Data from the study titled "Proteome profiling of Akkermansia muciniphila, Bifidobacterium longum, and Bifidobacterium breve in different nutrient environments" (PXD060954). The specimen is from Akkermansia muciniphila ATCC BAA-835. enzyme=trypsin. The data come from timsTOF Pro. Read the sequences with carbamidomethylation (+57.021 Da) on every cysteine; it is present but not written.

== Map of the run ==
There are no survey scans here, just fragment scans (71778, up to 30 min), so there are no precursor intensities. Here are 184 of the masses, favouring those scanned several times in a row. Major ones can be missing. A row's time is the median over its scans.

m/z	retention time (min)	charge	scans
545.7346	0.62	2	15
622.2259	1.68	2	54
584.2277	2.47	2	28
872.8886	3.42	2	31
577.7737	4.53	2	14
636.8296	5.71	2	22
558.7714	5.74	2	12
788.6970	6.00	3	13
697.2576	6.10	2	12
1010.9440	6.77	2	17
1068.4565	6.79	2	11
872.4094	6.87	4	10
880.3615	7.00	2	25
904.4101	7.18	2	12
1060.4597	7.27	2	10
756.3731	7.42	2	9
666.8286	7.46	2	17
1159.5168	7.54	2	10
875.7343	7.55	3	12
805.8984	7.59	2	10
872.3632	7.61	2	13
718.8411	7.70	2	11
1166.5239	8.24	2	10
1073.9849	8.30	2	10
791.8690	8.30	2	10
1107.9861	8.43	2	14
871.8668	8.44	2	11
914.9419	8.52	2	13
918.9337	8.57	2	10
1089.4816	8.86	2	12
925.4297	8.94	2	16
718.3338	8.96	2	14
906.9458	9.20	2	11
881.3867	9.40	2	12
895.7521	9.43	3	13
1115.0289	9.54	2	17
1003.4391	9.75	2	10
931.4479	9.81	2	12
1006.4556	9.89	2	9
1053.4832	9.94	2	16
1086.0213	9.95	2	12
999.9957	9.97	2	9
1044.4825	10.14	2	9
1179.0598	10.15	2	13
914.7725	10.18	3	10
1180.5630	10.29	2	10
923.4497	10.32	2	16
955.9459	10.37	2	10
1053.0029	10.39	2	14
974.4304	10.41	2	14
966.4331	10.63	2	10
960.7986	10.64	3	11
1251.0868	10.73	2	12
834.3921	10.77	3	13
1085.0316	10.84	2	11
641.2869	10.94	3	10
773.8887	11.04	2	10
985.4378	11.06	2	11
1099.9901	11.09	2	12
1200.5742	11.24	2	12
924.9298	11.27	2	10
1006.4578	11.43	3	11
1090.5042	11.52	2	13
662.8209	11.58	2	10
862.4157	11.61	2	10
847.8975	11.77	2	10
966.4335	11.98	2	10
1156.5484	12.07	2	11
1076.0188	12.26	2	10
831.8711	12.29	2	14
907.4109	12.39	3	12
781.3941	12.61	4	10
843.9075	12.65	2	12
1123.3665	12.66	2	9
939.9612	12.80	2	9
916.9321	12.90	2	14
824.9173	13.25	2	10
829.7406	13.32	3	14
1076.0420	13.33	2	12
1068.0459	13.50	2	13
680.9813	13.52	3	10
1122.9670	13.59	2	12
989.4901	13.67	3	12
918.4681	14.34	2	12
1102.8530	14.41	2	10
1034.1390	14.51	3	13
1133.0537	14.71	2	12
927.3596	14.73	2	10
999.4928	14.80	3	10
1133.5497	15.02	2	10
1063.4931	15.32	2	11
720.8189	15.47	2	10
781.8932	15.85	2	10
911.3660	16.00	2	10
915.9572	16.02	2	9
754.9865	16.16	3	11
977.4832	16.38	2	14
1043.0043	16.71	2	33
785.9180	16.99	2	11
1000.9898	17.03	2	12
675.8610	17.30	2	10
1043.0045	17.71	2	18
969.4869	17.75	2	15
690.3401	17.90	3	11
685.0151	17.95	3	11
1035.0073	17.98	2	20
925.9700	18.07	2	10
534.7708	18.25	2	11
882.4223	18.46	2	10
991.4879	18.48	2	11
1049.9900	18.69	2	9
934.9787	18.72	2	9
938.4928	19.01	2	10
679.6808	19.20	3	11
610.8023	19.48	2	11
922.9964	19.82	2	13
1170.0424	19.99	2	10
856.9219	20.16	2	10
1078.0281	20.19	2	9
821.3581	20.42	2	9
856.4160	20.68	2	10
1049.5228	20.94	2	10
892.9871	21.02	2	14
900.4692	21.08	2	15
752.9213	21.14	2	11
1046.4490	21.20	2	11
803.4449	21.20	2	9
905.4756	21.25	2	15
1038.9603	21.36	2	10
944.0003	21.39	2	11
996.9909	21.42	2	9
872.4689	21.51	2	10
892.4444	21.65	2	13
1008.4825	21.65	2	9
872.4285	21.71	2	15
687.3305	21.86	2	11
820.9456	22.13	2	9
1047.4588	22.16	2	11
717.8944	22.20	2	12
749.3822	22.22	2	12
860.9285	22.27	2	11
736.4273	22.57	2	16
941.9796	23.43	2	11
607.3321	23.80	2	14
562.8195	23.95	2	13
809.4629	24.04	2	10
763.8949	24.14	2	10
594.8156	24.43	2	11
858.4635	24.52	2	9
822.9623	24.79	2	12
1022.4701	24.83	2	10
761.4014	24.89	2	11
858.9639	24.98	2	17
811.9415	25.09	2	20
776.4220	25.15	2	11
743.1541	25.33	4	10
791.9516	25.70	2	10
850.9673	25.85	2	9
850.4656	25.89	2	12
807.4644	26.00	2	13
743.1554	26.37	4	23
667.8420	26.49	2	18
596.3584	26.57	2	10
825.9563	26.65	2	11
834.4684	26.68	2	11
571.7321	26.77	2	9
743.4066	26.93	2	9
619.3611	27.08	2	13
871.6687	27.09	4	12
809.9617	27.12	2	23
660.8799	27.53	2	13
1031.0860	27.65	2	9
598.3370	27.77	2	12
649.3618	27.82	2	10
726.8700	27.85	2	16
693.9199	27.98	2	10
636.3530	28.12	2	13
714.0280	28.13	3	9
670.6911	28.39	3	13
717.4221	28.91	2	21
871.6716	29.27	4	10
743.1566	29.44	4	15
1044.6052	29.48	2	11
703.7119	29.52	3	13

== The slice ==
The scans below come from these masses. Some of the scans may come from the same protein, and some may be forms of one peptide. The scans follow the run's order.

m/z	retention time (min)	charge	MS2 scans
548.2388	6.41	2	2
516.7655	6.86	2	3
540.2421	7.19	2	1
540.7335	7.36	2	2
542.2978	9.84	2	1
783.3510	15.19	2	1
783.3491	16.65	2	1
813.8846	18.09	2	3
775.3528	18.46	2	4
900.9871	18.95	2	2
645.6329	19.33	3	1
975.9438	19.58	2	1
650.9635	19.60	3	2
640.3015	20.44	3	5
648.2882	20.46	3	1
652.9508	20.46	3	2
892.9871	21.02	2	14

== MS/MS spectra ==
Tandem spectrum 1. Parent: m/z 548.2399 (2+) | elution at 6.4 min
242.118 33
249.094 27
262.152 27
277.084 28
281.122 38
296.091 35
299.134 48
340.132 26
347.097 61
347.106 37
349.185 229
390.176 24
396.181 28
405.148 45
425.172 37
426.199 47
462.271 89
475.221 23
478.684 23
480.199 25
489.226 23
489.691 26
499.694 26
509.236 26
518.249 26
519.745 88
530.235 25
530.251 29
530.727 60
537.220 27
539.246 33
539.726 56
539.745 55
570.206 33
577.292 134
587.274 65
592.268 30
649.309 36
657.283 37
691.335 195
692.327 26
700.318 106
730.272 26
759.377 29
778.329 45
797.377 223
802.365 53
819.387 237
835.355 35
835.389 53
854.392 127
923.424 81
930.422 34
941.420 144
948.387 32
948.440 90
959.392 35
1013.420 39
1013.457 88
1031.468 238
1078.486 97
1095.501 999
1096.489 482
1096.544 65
Leading candidate: M[+15.9949]EQNDISSR - 0.99
Fragment annotation: 249.09 a2 | 262.15 y2 | 277.08 b2 | 349.19 y3 | 405.15 b3 | 462.27 y4 | 539.73 parent-NH3++ | 577.29 y5 | 691.34 y6 | 730.27 b6-NH3 | 802.37 y7-NH3 | 819.39 y7 | 930.42 y8-H2O | 948.44 y8

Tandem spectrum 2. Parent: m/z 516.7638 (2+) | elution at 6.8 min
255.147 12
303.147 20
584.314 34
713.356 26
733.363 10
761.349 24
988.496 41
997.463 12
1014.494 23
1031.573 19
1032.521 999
Leading candidate: YREPNTPR - 0.90
Fragment annotation: 255.15 y2-NH3 | 303.15 b2-NH3 | 584.31 y5 | 713.36 y6 | 733.36 a6 | 761.35 b6 | 1032.52 parent

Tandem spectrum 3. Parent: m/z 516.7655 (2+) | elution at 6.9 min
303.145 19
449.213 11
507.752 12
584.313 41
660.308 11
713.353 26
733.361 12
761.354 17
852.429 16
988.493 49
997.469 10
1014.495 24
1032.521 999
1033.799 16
Same precursor as scan 2 and at about the same time. The peaks in common include that scan's b6, y5 and y6.
Leading candidate: YREPNTPR - 0.90
Fragment annotation: 303.15 b2-NH3 | 449.21 b3 | 507.75 parent-H2O++ | 584.31 y5 | 660.31 b5 | 713.35 y6 | 733.36 a6 | 761.35 b6 | 852.43 y7-NH3 | 1032.52 parent

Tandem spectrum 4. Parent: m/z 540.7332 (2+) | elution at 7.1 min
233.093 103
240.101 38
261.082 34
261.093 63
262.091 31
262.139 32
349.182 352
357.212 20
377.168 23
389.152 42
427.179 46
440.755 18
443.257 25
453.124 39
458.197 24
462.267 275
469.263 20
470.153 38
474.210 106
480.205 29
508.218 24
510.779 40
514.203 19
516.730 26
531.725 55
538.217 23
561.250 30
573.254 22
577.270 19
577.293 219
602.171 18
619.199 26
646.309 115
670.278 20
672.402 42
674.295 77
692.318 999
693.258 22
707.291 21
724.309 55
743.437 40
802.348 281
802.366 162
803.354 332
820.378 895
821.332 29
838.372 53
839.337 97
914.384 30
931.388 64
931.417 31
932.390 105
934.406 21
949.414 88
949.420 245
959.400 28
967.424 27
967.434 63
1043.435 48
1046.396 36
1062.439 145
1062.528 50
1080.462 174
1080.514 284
Compared with scan 1, this peptide measures about 15.01 Da lighter. Shared peaks include that scan's y3, y4 and y5.
Leading candidate: MEQN[+0.9840]DISSR - 0.99
Fragment annotation: 233.09 a2 | 261.09 b2 | 349.18 y3 | 389.15 b3 | 462.27 y4 | 531.73 parent-H2O++ | 577.29 y5 | 602.17 b5-NH3 | 619.20 b5 | 692.32 y6 | 802.37 y7-H2O | 803.35 y7-NH3 | 820.38 y7 | 931.42 y8-H2O | 932.39 y8-NH3 | 949.42 y8 | 1080.46 parent

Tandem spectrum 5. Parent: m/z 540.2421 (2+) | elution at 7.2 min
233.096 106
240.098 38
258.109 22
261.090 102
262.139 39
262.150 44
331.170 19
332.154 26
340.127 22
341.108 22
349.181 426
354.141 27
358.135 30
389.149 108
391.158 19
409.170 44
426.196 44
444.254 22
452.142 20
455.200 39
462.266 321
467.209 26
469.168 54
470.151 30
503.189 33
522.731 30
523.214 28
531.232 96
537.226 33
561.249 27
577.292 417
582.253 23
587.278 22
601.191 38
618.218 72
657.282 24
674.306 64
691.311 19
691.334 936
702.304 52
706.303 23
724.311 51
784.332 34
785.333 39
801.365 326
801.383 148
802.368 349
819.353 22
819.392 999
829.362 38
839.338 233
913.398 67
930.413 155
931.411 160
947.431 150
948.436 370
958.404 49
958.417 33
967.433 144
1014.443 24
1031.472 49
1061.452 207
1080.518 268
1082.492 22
Compared with scan 4, the neutral mass is about 0.98 Da lighter. The peaks in common include that scan's b2, b3, y3, y4 and y5. Moved by the same mass: that scan's b5 to 618.22, y6 to 691.33, y7 to 819.39, y8 to 948.44.
Leading candidate: MEQNDISSR - 0.99
Fragment annotation: 233.10 a2 | 240.10 EQ-H2O internal | 258.11 EQ internal | 261.09 b2 | 262.15 y2 | 331.17 y3-H2O | 332.15 y3-NH3 | 349.18 y3 | 358.14 QND internal | 389.15 b3 | 444.25 y4-H2O | 462.27 y4 | 503.19 b4 | 531.23 parent-H2O++ | 577.29 y5 | 601.19 b5-NH3 | 618.22 b5 | 674.31 y6-NH3 | 691.33 y6 | 801.38 y7-H2O | 802.37 y7-NH3 | 819.39 y7 | 931.41 y8-NH3 | 948.44 y8
Likely co-fragmented peptide: LKDYSPDDK [z=2] - 262.14 y2 | 561.25 y5 | 724.31 y6 | 839.34 y7 | 967.43 y8

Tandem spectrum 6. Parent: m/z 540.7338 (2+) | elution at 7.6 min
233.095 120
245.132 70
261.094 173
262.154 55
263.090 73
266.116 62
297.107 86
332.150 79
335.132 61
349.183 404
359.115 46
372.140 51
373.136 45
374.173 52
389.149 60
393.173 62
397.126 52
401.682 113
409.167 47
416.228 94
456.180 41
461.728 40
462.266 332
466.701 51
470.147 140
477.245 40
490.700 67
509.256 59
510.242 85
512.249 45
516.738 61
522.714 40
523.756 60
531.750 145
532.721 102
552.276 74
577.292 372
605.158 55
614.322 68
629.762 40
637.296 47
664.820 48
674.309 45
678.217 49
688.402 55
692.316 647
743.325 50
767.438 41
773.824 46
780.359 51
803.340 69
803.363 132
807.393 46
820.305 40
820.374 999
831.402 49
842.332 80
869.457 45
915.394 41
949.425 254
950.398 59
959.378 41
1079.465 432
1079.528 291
The same precursor as scan 4 and at about the same time. The peaks in common include scan 4's b2, b3, y3, y4, y5, y6, y7 and y8.
Leading candidate: MEQN[+0.9840]DISSR - 0.99
Fragment annotation: 233.10 a2 | 261.09 b2 | 262.15 y2 | 332.15 y3-NH3 | 349.18 y3 | 373.14 EQN[+0.9840] internal | 389.15 b3 | 401.68 y7-H2O++ | 462.27 y4 | 466.70 y8-NH3++ | 577.29 y5 | 674.31 y6-H2O | 692.32 y6 | 803.36 y7-NH3 | 820.37 y7 | 949.43 y8

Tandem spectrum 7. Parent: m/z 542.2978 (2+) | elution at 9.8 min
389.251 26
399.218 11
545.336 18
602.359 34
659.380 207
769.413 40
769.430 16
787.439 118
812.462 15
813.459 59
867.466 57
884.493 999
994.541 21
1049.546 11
Leading candidate: AQPQGGGVTLR - 0.99
Fragment annotation: 389.25 y3 | 545.34 y5 | 602.36 y6 | 659.38 y7 | 769.43 y8-H2O | 787.44 y8 | 867.47 y9-NH3 | 884.49 y9 | 994.54 y10-H2O

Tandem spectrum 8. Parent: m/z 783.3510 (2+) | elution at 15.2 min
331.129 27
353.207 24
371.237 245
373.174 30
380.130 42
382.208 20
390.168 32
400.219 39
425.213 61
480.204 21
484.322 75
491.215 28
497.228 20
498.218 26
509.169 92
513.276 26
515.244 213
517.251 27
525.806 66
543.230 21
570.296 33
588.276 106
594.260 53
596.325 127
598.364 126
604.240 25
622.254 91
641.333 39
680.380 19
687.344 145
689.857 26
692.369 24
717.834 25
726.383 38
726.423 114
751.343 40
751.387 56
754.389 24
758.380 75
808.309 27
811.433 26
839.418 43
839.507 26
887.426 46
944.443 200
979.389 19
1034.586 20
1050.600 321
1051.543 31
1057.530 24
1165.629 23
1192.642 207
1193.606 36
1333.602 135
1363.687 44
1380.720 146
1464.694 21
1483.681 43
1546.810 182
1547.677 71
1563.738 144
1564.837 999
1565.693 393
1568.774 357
Leading candidate: MTM[+15.9949]ELGEAVYYSR - 0.98
Fragment annotation: 380.13 b3 | 425.21 y3 | 509.17 b4 | 588.28 y4 | 594.26 a5 | 604.24 b5-H2O | 622.25 b5 | 687.34 y5 | 717.83 y12++ | 758.38 y6 | 887.43 y7 | 944.44 y8 | 1057.53 y9 | 1333.60 y11 | 1565.69 parent
Likely co-fragmented peptide: LASQDPNLQNIPVR [z=2] - 371.24 y3 | 400.22 b4 | 484.32 y4 | 515.24 b5 | 598.36 y5 | 726.42 y6 | 839.42 b8 | 839.51 y7 | 1050.60 y9 | 1165.63 y10 | 1380.72 y12

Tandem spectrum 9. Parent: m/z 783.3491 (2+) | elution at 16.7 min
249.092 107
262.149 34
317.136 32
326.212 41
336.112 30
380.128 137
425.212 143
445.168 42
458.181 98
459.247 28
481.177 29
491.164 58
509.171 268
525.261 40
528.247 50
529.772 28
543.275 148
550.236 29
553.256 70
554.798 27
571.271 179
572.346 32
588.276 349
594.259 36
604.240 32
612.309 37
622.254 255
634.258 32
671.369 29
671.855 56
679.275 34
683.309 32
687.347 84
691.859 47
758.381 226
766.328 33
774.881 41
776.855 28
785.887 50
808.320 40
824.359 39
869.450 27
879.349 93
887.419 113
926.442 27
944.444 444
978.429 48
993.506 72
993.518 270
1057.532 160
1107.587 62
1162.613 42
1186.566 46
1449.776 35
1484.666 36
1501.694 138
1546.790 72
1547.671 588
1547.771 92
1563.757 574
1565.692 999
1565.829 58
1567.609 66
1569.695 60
Same precursor as scan 8. A modification may sit on another residue here, which would move the fragments between the two sites. The peaks in common include scan 8's b5, y3, y4, y5, y6, y7, y8 and y9.
Leading candidate: M[+15.9949]TMELGEAVYYSR - 0.90; alternatively MTM[+15.9949]ELGEAVYYSR - 0.10
Positional isomers that this scan does not fully resolve.
Fragment annotation (first sequence): 249.09 b2 | 262.15 y2 | 380.13 b3 | 425.21 y3 | 481.18 a4 | 491.16 b4-H2O | 509.17 b4 | 588.28 y4 | 594.26 a5 | 604.24 b5-H2O | 622.25 b5 | 679.28 b6 | 687.35 y5 | 758.38 y6 | 808.32 b7 | 879.35 b8 | 887.42 y7 | 926.44 y8-H2O | 944.44 y8 | 978.43 b9 | 1057.53 y9 | 1186.57 y10 | 1565.69 parent

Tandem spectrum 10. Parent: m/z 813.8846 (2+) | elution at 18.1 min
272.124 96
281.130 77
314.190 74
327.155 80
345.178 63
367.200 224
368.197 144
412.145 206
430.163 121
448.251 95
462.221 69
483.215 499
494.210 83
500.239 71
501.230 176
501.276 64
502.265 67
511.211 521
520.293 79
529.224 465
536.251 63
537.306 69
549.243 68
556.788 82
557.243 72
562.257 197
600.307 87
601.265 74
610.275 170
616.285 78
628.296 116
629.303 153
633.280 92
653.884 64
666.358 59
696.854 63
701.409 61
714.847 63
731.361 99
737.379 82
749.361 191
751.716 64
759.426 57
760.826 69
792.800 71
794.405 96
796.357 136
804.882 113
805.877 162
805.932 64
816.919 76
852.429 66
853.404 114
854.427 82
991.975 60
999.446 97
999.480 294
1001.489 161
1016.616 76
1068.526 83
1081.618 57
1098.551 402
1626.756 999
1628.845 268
Leading candidate: EADGGVVFDAEAVYGK - 0.99
Fragment annotation: 272.12 AEA internal | 367.20 y3 | 412.15 b5-H2O | 430.16 b5 | 500.24 y9++ | 501.23 a6 | 511.21 b6-H2O | 529.22 b6 | 537.31 y5 | 610.28 b7-H2O | 628.30 b7 | 666.36 y6 | 737.38 y7 | 749.36 y15++ | 804.88 parent-H2O++ | 999.48 y9 | 1098.55 y10

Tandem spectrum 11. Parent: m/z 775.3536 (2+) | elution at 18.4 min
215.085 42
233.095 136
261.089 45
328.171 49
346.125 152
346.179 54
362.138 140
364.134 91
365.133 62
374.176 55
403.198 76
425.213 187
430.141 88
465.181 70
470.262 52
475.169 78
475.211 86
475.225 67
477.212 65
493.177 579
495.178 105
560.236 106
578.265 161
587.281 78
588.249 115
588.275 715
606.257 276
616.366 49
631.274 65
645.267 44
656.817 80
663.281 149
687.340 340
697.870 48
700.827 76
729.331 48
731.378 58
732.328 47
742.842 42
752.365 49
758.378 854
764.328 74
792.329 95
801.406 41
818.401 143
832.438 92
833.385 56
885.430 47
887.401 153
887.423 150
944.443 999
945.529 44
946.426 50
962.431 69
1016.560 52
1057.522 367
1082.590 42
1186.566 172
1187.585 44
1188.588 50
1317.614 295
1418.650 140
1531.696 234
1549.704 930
Relative to scan 9, the neutral mass is about 15.99 Da lighter. Shared peaks include that scan's y3, y4, y5, y6, y7, y8, y9 and y10. Shifted by that mass: that scan's b2 to 233.10, b3 to 364.13, b4 to 493.18, b5 to 606.26, b6 to 663.28.
Leading candidate: MTMELGEAVYYSR - 0.99
Fragment annotation: 215.09 b2-H2O | 233.10 b2 | 261.09 ME internal | 346.13 b3-H2O | 362.14 TME internal | 364.13 b3 | 425.21 y3 | 465.18 a4 | 475.17 b4-H2O | 493.18 b4 | 578.27 a5 | 588.25 b5-H2O | 588.28 y4 | 606.26 b5 | 645.27 b6-H2O | 663.28 b6 | 687.34 y5 | 700.83 y12-H2O++ | 758.38 y6 | 764.33 a7 | 792.33 b7 | 887.42 y7 | 944.44 y8 | 962.43 b9 | 1057.52 y9 | 1186.57 y10 | 1317.61 y11 | 1418.65 y12 | 1549.70 parent

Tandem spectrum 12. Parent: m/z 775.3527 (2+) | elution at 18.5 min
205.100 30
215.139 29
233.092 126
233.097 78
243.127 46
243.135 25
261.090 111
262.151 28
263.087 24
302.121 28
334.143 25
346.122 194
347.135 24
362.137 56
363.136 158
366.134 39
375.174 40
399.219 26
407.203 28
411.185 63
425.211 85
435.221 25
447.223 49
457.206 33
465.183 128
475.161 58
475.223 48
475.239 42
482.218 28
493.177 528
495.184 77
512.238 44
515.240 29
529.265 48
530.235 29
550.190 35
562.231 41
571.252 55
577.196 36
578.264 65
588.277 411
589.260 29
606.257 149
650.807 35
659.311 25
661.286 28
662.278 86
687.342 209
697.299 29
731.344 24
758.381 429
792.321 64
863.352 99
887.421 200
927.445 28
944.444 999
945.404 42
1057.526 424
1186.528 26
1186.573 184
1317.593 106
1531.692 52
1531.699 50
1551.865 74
Same precursor as scan 11 and at about the same time. Recurring here: scan 11's y4, y5, y6, y7, y8, y9, y10 and y11.
Leading candidate: MTMELGEAVYYSR - 0.99
Fragment annotation: 205.10 a2 | 215.14 EL-CO internal | 233.10 b2 | 243.14 EL internal | 261.09 ME internal | 262.15 y2 | 346.12 b3-H2O | 362.14 TME internal | 407.20 y3-H2O | 425.21 y3 | 465.18 a4 | 475.16 b4-H2O | 475.22 TMEL internal | 493.18 b4 | 529.27 y9++ | 571.25 y4-NH3 | 578.26 a5 | 588.28 y4 | 606.26 b5 | 650.81 y11-NH3++ | 659.31 y11++ | 687.34 y5 | 758.38 y6 | 792.32 b7 | 863.35 b8 | 887.42 y7 | 944.44 y8 | 1057.53 y9 | 1186.57 y10 | 1317.59 y11

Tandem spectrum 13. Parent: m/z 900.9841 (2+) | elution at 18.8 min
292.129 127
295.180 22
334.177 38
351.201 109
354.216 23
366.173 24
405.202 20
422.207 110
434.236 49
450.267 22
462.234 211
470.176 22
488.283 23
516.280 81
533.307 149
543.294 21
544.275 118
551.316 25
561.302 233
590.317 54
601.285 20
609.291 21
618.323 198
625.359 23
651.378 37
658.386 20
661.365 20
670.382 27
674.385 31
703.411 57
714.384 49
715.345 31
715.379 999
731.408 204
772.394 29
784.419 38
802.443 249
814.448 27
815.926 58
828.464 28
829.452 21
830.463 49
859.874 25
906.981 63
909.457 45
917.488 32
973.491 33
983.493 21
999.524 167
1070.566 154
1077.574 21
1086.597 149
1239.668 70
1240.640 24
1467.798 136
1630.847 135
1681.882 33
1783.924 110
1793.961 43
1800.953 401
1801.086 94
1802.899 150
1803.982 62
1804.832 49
Leading candidate: GLYQVGLAGNLPPVM[+15.9949]QK - 0.99
Fragment annotation: 292.13 YQ internal | 334.18 b3 | 422.21 y3 | 434.24 a4 | 462.23 b4 | 533.31 a5 | 543.29 b5-H2O | 544.28 b5-NH3 | 561.30 b5 | 618.32 b6 | 651.38 y6-CH4SO | 670.38 y13++ | 703.41 a7 | 714.38 b7-NH3 | 715.38 y6 | 731.41 b7 | 802.44 b8 | 815.93 y15++ | 828.46 y7 | 999.52 y9 | 1070.57 y10 | 1086.60 b11 | 1467.80 y14 | 1630.85 y15

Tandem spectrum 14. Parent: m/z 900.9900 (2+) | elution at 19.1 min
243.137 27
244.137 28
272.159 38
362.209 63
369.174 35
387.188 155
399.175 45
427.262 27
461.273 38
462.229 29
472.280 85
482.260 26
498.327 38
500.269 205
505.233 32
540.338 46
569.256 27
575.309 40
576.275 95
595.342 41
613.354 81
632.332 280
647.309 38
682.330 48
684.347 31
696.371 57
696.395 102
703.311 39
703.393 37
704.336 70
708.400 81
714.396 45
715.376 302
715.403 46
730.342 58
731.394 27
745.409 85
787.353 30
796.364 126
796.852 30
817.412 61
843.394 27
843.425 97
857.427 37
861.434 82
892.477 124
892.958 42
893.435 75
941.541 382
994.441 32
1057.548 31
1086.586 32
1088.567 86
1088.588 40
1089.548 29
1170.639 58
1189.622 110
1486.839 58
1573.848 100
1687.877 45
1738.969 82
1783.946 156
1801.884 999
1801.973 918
Leading candidate: GLYQVGLAGNLPPVM[+15.9949]QK - 0.45; alternatively EIESRIQELEASLKR - 0.05
More than one sequence is compatible with the scan.
Fragment annotation (first sequence): 462.23 b4 | 500.27 y9++ | 715.38 y6 | 731.39 b7 | 892.48 parent-NH3++ | 1086.59 b11
Likely co-fragmented peptide: IDSALLTM[+15.9949]PVIGNVQSK [z=2] - 575.31 y5 | 613.35 b6 | 632.33 y6 | 714.40 b7 | 861.43 b8 | 941.54 y9 | 1057.55 b10 | 1088.57 y10 | 1170.64 b11 | 1189.62 y11 | 1573.85 y15

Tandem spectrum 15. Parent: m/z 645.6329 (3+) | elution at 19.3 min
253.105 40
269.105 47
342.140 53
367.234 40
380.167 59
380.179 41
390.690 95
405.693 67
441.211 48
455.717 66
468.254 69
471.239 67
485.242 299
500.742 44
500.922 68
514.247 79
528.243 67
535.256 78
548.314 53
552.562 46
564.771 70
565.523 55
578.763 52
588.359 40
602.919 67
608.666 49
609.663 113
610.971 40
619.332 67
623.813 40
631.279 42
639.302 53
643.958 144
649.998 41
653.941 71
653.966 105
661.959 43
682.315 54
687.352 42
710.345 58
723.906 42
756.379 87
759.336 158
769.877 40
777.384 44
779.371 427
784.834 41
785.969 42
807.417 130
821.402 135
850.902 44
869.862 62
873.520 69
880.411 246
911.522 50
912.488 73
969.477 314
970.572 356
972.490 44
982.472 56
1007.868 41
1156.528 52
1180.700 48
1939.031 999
Leading candidate: unknown

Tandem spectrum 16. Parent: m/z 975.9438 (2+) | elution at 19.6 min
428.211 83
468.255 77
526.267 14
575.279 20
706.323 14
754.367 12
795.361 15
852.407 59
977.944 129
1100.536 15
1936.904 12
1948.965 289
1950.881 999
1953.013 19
Leading candidate: RPVDPEDAFEPFGW[+31.9898]EK - 0.30
Fragment annotation: 468.26 b4 | 795.36 y6 | 1950.88 parent

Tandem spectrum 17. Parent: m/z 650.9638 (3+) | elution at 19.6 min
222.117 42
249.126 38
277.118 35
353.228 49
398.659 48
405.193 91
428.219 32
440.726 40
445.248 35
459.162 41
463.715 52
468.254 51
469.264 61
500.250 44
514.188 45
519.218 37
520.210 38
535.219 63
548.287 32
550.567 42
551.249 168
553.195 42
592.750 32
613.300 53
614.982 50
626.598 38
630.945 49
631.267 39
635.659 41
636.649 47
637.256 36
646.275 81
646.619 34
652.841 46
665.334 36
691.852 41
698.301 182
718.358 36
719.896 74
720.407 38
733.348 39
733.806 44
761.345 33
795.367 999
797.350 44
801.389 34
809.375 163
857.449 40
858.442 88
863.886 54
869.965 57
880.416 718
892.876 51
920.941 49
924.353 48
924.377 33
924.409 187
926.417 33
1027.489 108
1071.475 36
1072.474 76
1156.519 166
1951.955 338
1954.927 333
Leading candidate: RPVDPEDAFEPFGW[+31.9898]EK - 0.85
Fragment annotation: 277.12 FE internal | 353.23 b3 | 405.19 b7++ | 468.25 b4 | 548.29 b5-NH3 | 551.25 y4 | 698.30 y5 | 733.81 y12-NH3++ | 795.37 y6 | 809.38 b7 | 880.42 b8 | 924.41 y7 | 1027.49 b9 | 1071.48 y8 | 1156.52 b10

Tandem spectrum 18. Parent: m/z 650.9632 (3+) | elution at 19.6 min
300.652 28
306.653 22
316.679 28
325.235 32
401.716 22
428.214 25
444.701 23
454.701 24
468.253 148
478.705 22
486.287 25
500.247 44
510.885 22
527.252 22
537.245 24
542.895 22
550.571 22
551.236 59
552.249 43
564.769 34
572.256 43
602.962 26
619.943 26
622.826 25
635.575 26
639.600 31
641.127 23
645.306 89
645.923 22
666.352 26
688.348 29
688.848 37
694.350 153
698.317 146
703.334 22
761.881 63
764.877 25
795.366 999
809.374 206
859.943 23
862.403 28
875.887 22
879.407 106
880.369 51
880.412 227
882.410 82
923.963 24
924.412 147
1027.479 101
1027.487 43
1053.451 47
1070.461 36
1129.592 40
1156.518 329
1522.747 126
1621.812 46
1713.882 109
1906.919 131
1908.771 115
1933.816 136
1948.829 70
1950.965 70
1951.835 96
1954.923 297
The same precursor as scan 17 and at about the same time. The peaks in common include scan 17's b7, b8, b9, b10, y4, y5, y6 and y7.
Leading candidate: RPVDPEDAFEPFGW[+31.9898]EK - 0.85
Fragment annotation: 325.24 a3 | 468.25 b4 | 551.24 y4 | 666.35 a6 | 694.35 b6 | 698.32 y5 | 795.37 y6 | 809.37 b7 | 862.40 b8-H2O | 880.41 b8 | 924.41 y7 | 1027.49 b9 | 1053.45 y8-H2O | 1156.52 b10

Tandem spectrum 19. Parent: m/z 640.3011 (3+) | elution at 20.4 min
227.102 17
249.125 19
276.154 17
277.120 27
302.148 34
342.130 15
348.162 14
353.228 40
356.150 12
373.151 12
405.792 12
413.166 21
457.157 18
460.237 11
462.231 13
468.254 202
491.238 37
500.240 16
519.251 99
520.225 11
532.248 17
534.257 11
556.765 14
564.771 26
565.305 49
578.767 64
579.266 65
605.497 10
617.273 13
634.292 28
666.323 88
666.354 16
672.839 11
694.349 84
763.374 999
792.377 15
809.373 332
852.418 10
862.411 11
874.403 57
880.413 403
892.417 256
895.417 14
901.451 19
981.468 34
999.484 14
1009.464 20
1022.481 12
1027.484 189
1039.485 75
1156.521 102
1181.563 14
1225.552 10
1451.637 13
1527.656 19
Against scan 18, this peptide measures about 31.99 Da lighter. Shared peaks include scan 18's b4, b6, b7, b8, b9 and b10. Shifted by that mass: that scan's y4 to 519.25, y5 to 666.32, y6 to 763.37, y7 to 892.42.
Leading candidate: RPVDPEDAFEPFGWEK - 0.99
Fragment annotation: 227.10 PE internal | 276.15 y2 | 302.15 PFG internal | 342.13 DPE internal | 353.23 b3 | 373.15 GWE internal | 413.17 PEDA internal | 457.16 DPED internal | 462.23 y3 | 468.25 b4 | 519.25 y4 | 565.31 b5 | 578.77 b10++ | 579.27 b10++ iso1 | 617.27 PFGWE internal | 634.29 parent-H2O+++ | 666.32 y5 | 666.35 a6 | 694.35 b6 | 763.37 y6 | 809.37 b7 | 852.42 a8 | 862.41 b8-H2O | 874.40 y7-H2O | 880.41 b8 | 892.42 y7 | 999.48 a9 | 1009.46 b9-H2O | 1027.48 b9 | 1039.49 y8 | 1156.52 b10 | 1225.55 y10 | 1451.64 y12

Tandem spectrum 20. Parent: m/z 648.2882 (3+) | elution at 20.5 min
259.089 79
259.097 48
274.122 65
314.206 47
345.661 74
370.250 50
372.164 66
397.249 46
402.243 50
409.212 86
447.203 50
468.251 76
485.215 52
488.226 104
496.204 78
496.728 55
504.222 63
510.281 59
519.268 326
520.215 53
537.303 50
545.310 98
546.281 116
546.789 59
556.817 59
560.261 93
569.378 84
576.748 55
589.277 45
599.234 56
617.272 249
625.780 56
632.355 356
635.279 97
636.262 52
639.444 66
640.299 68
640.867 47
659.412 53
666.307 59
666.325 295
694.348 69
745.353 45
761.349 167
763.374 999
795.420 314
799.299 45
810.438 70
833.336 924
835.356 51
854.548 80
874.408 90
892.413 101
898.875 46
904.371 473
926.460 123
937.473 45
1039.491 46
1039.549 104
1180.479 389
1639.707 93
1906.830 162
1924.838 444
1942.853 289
Compared with scan 19, the neutral mass is about 23.96 Da heavier. Shared peaks include scan 19's b4, b6, y5, y6, y7 and y8. Moved by the same mass: that scan's b7 to 833.34, b8 to 904.37, b10 to 1180.48.
Leading candidate: RPVDPEDAFEPFGWEK plus an aluminium ion in place of three protons (+23.958 Da), site not determined - 0.90
Fragment annotation: 468.25 b4 | 488.23 PFGW internal | 520.22 FGWE internal | 617.27 PFGWE internal | 666.33 y5 | 694.35 b6 | 745.35 y6-H2O | 763.37 y6 | 833.34 b7 | 874.41 y7-H2O | 892.41 y7 | 898.88 b15++ | 904.37 b8 | 1039.49 y8 | 1180.48 b10 | 1942.85 parent

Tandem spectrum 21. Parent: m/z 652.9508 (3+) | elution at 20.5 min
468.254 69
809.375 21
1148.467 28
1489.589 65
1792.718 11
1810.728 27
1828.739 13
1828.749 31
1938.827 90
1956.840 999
Leading candidate: RPVDPEDAFEPFGWEK with a calcium ion in place of two protons (+37.947 Da); the site is not settled - 0.40
Fragment annotation: 468.25 b4 | 809.38 b7 | 1148.47 y9 | 1489.59 y12 | 1792.72 b15-H2O | 1810.73 b15 | 1956.84 parent

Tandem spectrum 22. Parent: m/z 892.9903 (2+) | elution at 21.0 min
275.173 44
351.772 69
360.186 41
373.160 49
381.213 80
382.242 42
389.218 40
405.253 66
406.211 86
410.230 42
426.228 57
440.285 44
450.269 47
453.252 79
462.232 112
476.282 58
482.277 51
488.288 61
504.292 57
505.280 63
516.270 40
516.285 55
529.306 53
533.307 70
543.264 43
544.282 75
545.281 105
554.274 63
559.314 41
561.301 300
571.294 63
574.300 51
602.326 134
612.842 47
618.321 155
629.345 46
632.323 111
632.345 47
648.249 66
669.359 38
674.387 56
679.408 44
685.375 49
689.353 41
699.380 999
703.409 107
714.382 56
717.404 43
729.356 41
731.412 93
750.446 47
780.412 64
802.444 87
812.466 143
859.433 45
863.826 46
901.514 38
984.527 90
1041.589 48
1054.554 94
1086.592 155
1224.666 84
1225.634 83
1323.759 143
Compared with scan 13, this peptide measures about 15.99 Da lighter. The peaks in common include that scan's b4, b5, b6, b7, b8 and b11. Moved by the same mass: scan 13's y3 to 406.21, y6 to 699.38, y7 to 812.47.
Leading candidate: GLYQVGLAGNLPPVMQK - 0.99
Fragment annotation: 275.17 y2 | 406.21 y3 | 462.23 b4 | 505.28 y4 | 533.31 a5 | 544.28 b5-NH3 | 561.30 b5 | 602.33 y5 | 612.84 y12++ | 618.32 b6 | 699.38 y6 | 703.41 a7 | 714.38 b7-NH3 | 731.41 b7 | 802.44 b8 | 812.47 y7 | 1054.55 y10 | 1086.59 b11 | 1224.67 y12 | 1323.76 y13

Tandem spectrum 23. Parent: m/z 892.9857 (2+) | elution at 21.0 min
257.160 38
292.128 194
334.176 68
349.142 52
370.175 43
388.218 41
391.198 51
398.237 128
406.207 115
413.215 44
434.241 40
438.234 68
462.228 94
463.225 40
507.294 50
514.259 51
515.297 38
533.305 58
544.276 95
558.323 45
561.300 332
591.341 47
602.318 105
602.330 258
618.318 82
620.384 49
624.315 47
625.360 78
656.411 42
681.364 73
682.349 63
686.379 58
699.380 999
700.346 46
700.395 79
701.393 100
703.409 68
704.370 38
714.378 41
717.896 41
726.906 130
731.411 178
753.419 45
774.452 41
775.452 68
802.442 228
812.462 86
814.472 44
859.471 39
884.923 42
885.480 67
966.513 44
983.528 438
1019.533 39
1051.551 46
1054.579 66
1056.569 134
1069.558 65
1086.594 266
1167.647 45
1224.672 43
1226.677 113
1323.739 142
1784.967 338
Same precursor as scan 22 and at about the same time. The peaks in common include that scan's b8, b11, y3, y5, y6, y7, y12 and y13.
Leading candidate: GLYQVGLAGNLPPVMQK - 0.99
Fragment annotation: 257.16 y2-H2O | 292.13 YQ internal | 334.18 b3 | 391.20 YQV internal | 398.24 QVGL internal | 406.21 y3 | 434.24 a4 | 462.23 b4 | 533.31 a5 | 544.28 b5-NH3 | 561.30 b5 | 602.33 y5 | 618.32 b6 | 682.35 y6-NH3 | 699.38 y6 | 703.41 a7 | 714.38 b7-NH3 | 717.90 y14-NH3++ | 731.41 b7 | 774.45 a8 | 802.44 b8 | 812.46 y7 | 859.47 b9 | 966.51 y9-NH3 | 983.53 y9 | 1054.58 y10 | 1069.56 b11-NH3 | 1086.59 b11 | 1167.65 y11 | 1224.67 y12 | 1323.74 y13 | 1784.97 parent

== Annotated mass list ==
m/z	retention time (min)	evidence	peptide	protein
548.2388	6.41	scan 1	M[+15.9949]EQNDISSR	hisI
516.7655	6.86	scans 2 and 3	YREPNTPR	Amino acid permease-associated region (B2UL95)
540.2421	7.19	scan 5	MEQNDISSR	hisI
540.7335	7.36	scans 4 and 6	MEQN[+0.9840]DISSR	hisI
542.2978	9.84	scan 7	AQPQGGGVTLR	hisI
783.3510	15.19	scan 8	MTM[+15.9949]ELGEAVYYSR	hisI
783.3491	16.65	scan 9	M[+15.9949]TMELGEAVYYSR (site uncertain)	hisI
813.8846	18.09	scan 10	EADGGVVFDAEAVYGK	hisI
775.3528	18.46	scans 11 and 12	MTMELGEAVYYSR	hisI
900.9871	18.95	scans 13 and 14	GLYQVGLAGNLPPVM[+15.9949]QK	Amino acid permease-associated region (B2UL95)
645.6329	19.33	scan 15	no label	-
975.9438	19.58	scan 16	RPVDPEDAFEPFGW[+31.9898]EK (only a guess)	Amino acid permease-associated region (B2UL95), if the peptide is right
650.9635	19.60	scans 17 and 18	RPVDPEDAFEPFGW[+31.9898]EK	Amino acid permease-associated region (B2UL95)
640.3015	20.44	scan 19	RPVDPEDAFEPFGWEK	Amino acid permease-associated region (B2UL95)
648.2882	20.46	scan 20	RPVDPEDAFEPFGWEK, carrying an aluminium ion in place of three protons (+23.958 Da) at an undetermined site	Amino acid permease-associated region (B2UL95)
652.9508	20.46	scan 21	RPVDPEDAFEPFGWEK, carrying a calcium ion in place of two protons (+37.947 Da) at an undetermined site (only a guess)	Amino acid permease-associated region (B2UL95), if the peptide is right
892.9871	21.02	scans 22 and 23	GLYQVGLAGNLPPVMQK	Amino acid permease-associated region (B2UL95)

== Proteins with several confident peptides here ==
- Scans 1, 4, 5, 6, 7, 8, 9, 10, 11 and 12: 4 peptides of Phosphoribosyl-AMP cyclohydrolase (hisI, B2UPH1). These scans cover residues 1-9, 61-73 and 135-161 of its 163 residues.
- Scans 2, 3, 13, 17, 18, 19, 20, 22 and 23: 3 peptides of Amino acid permease-associated region (Amuc_0037, B2UL95). These scans cover residues 304-320, 382-389 and 462-477 of its 494 residues. Scans 14, 16 and 21 may belong here too.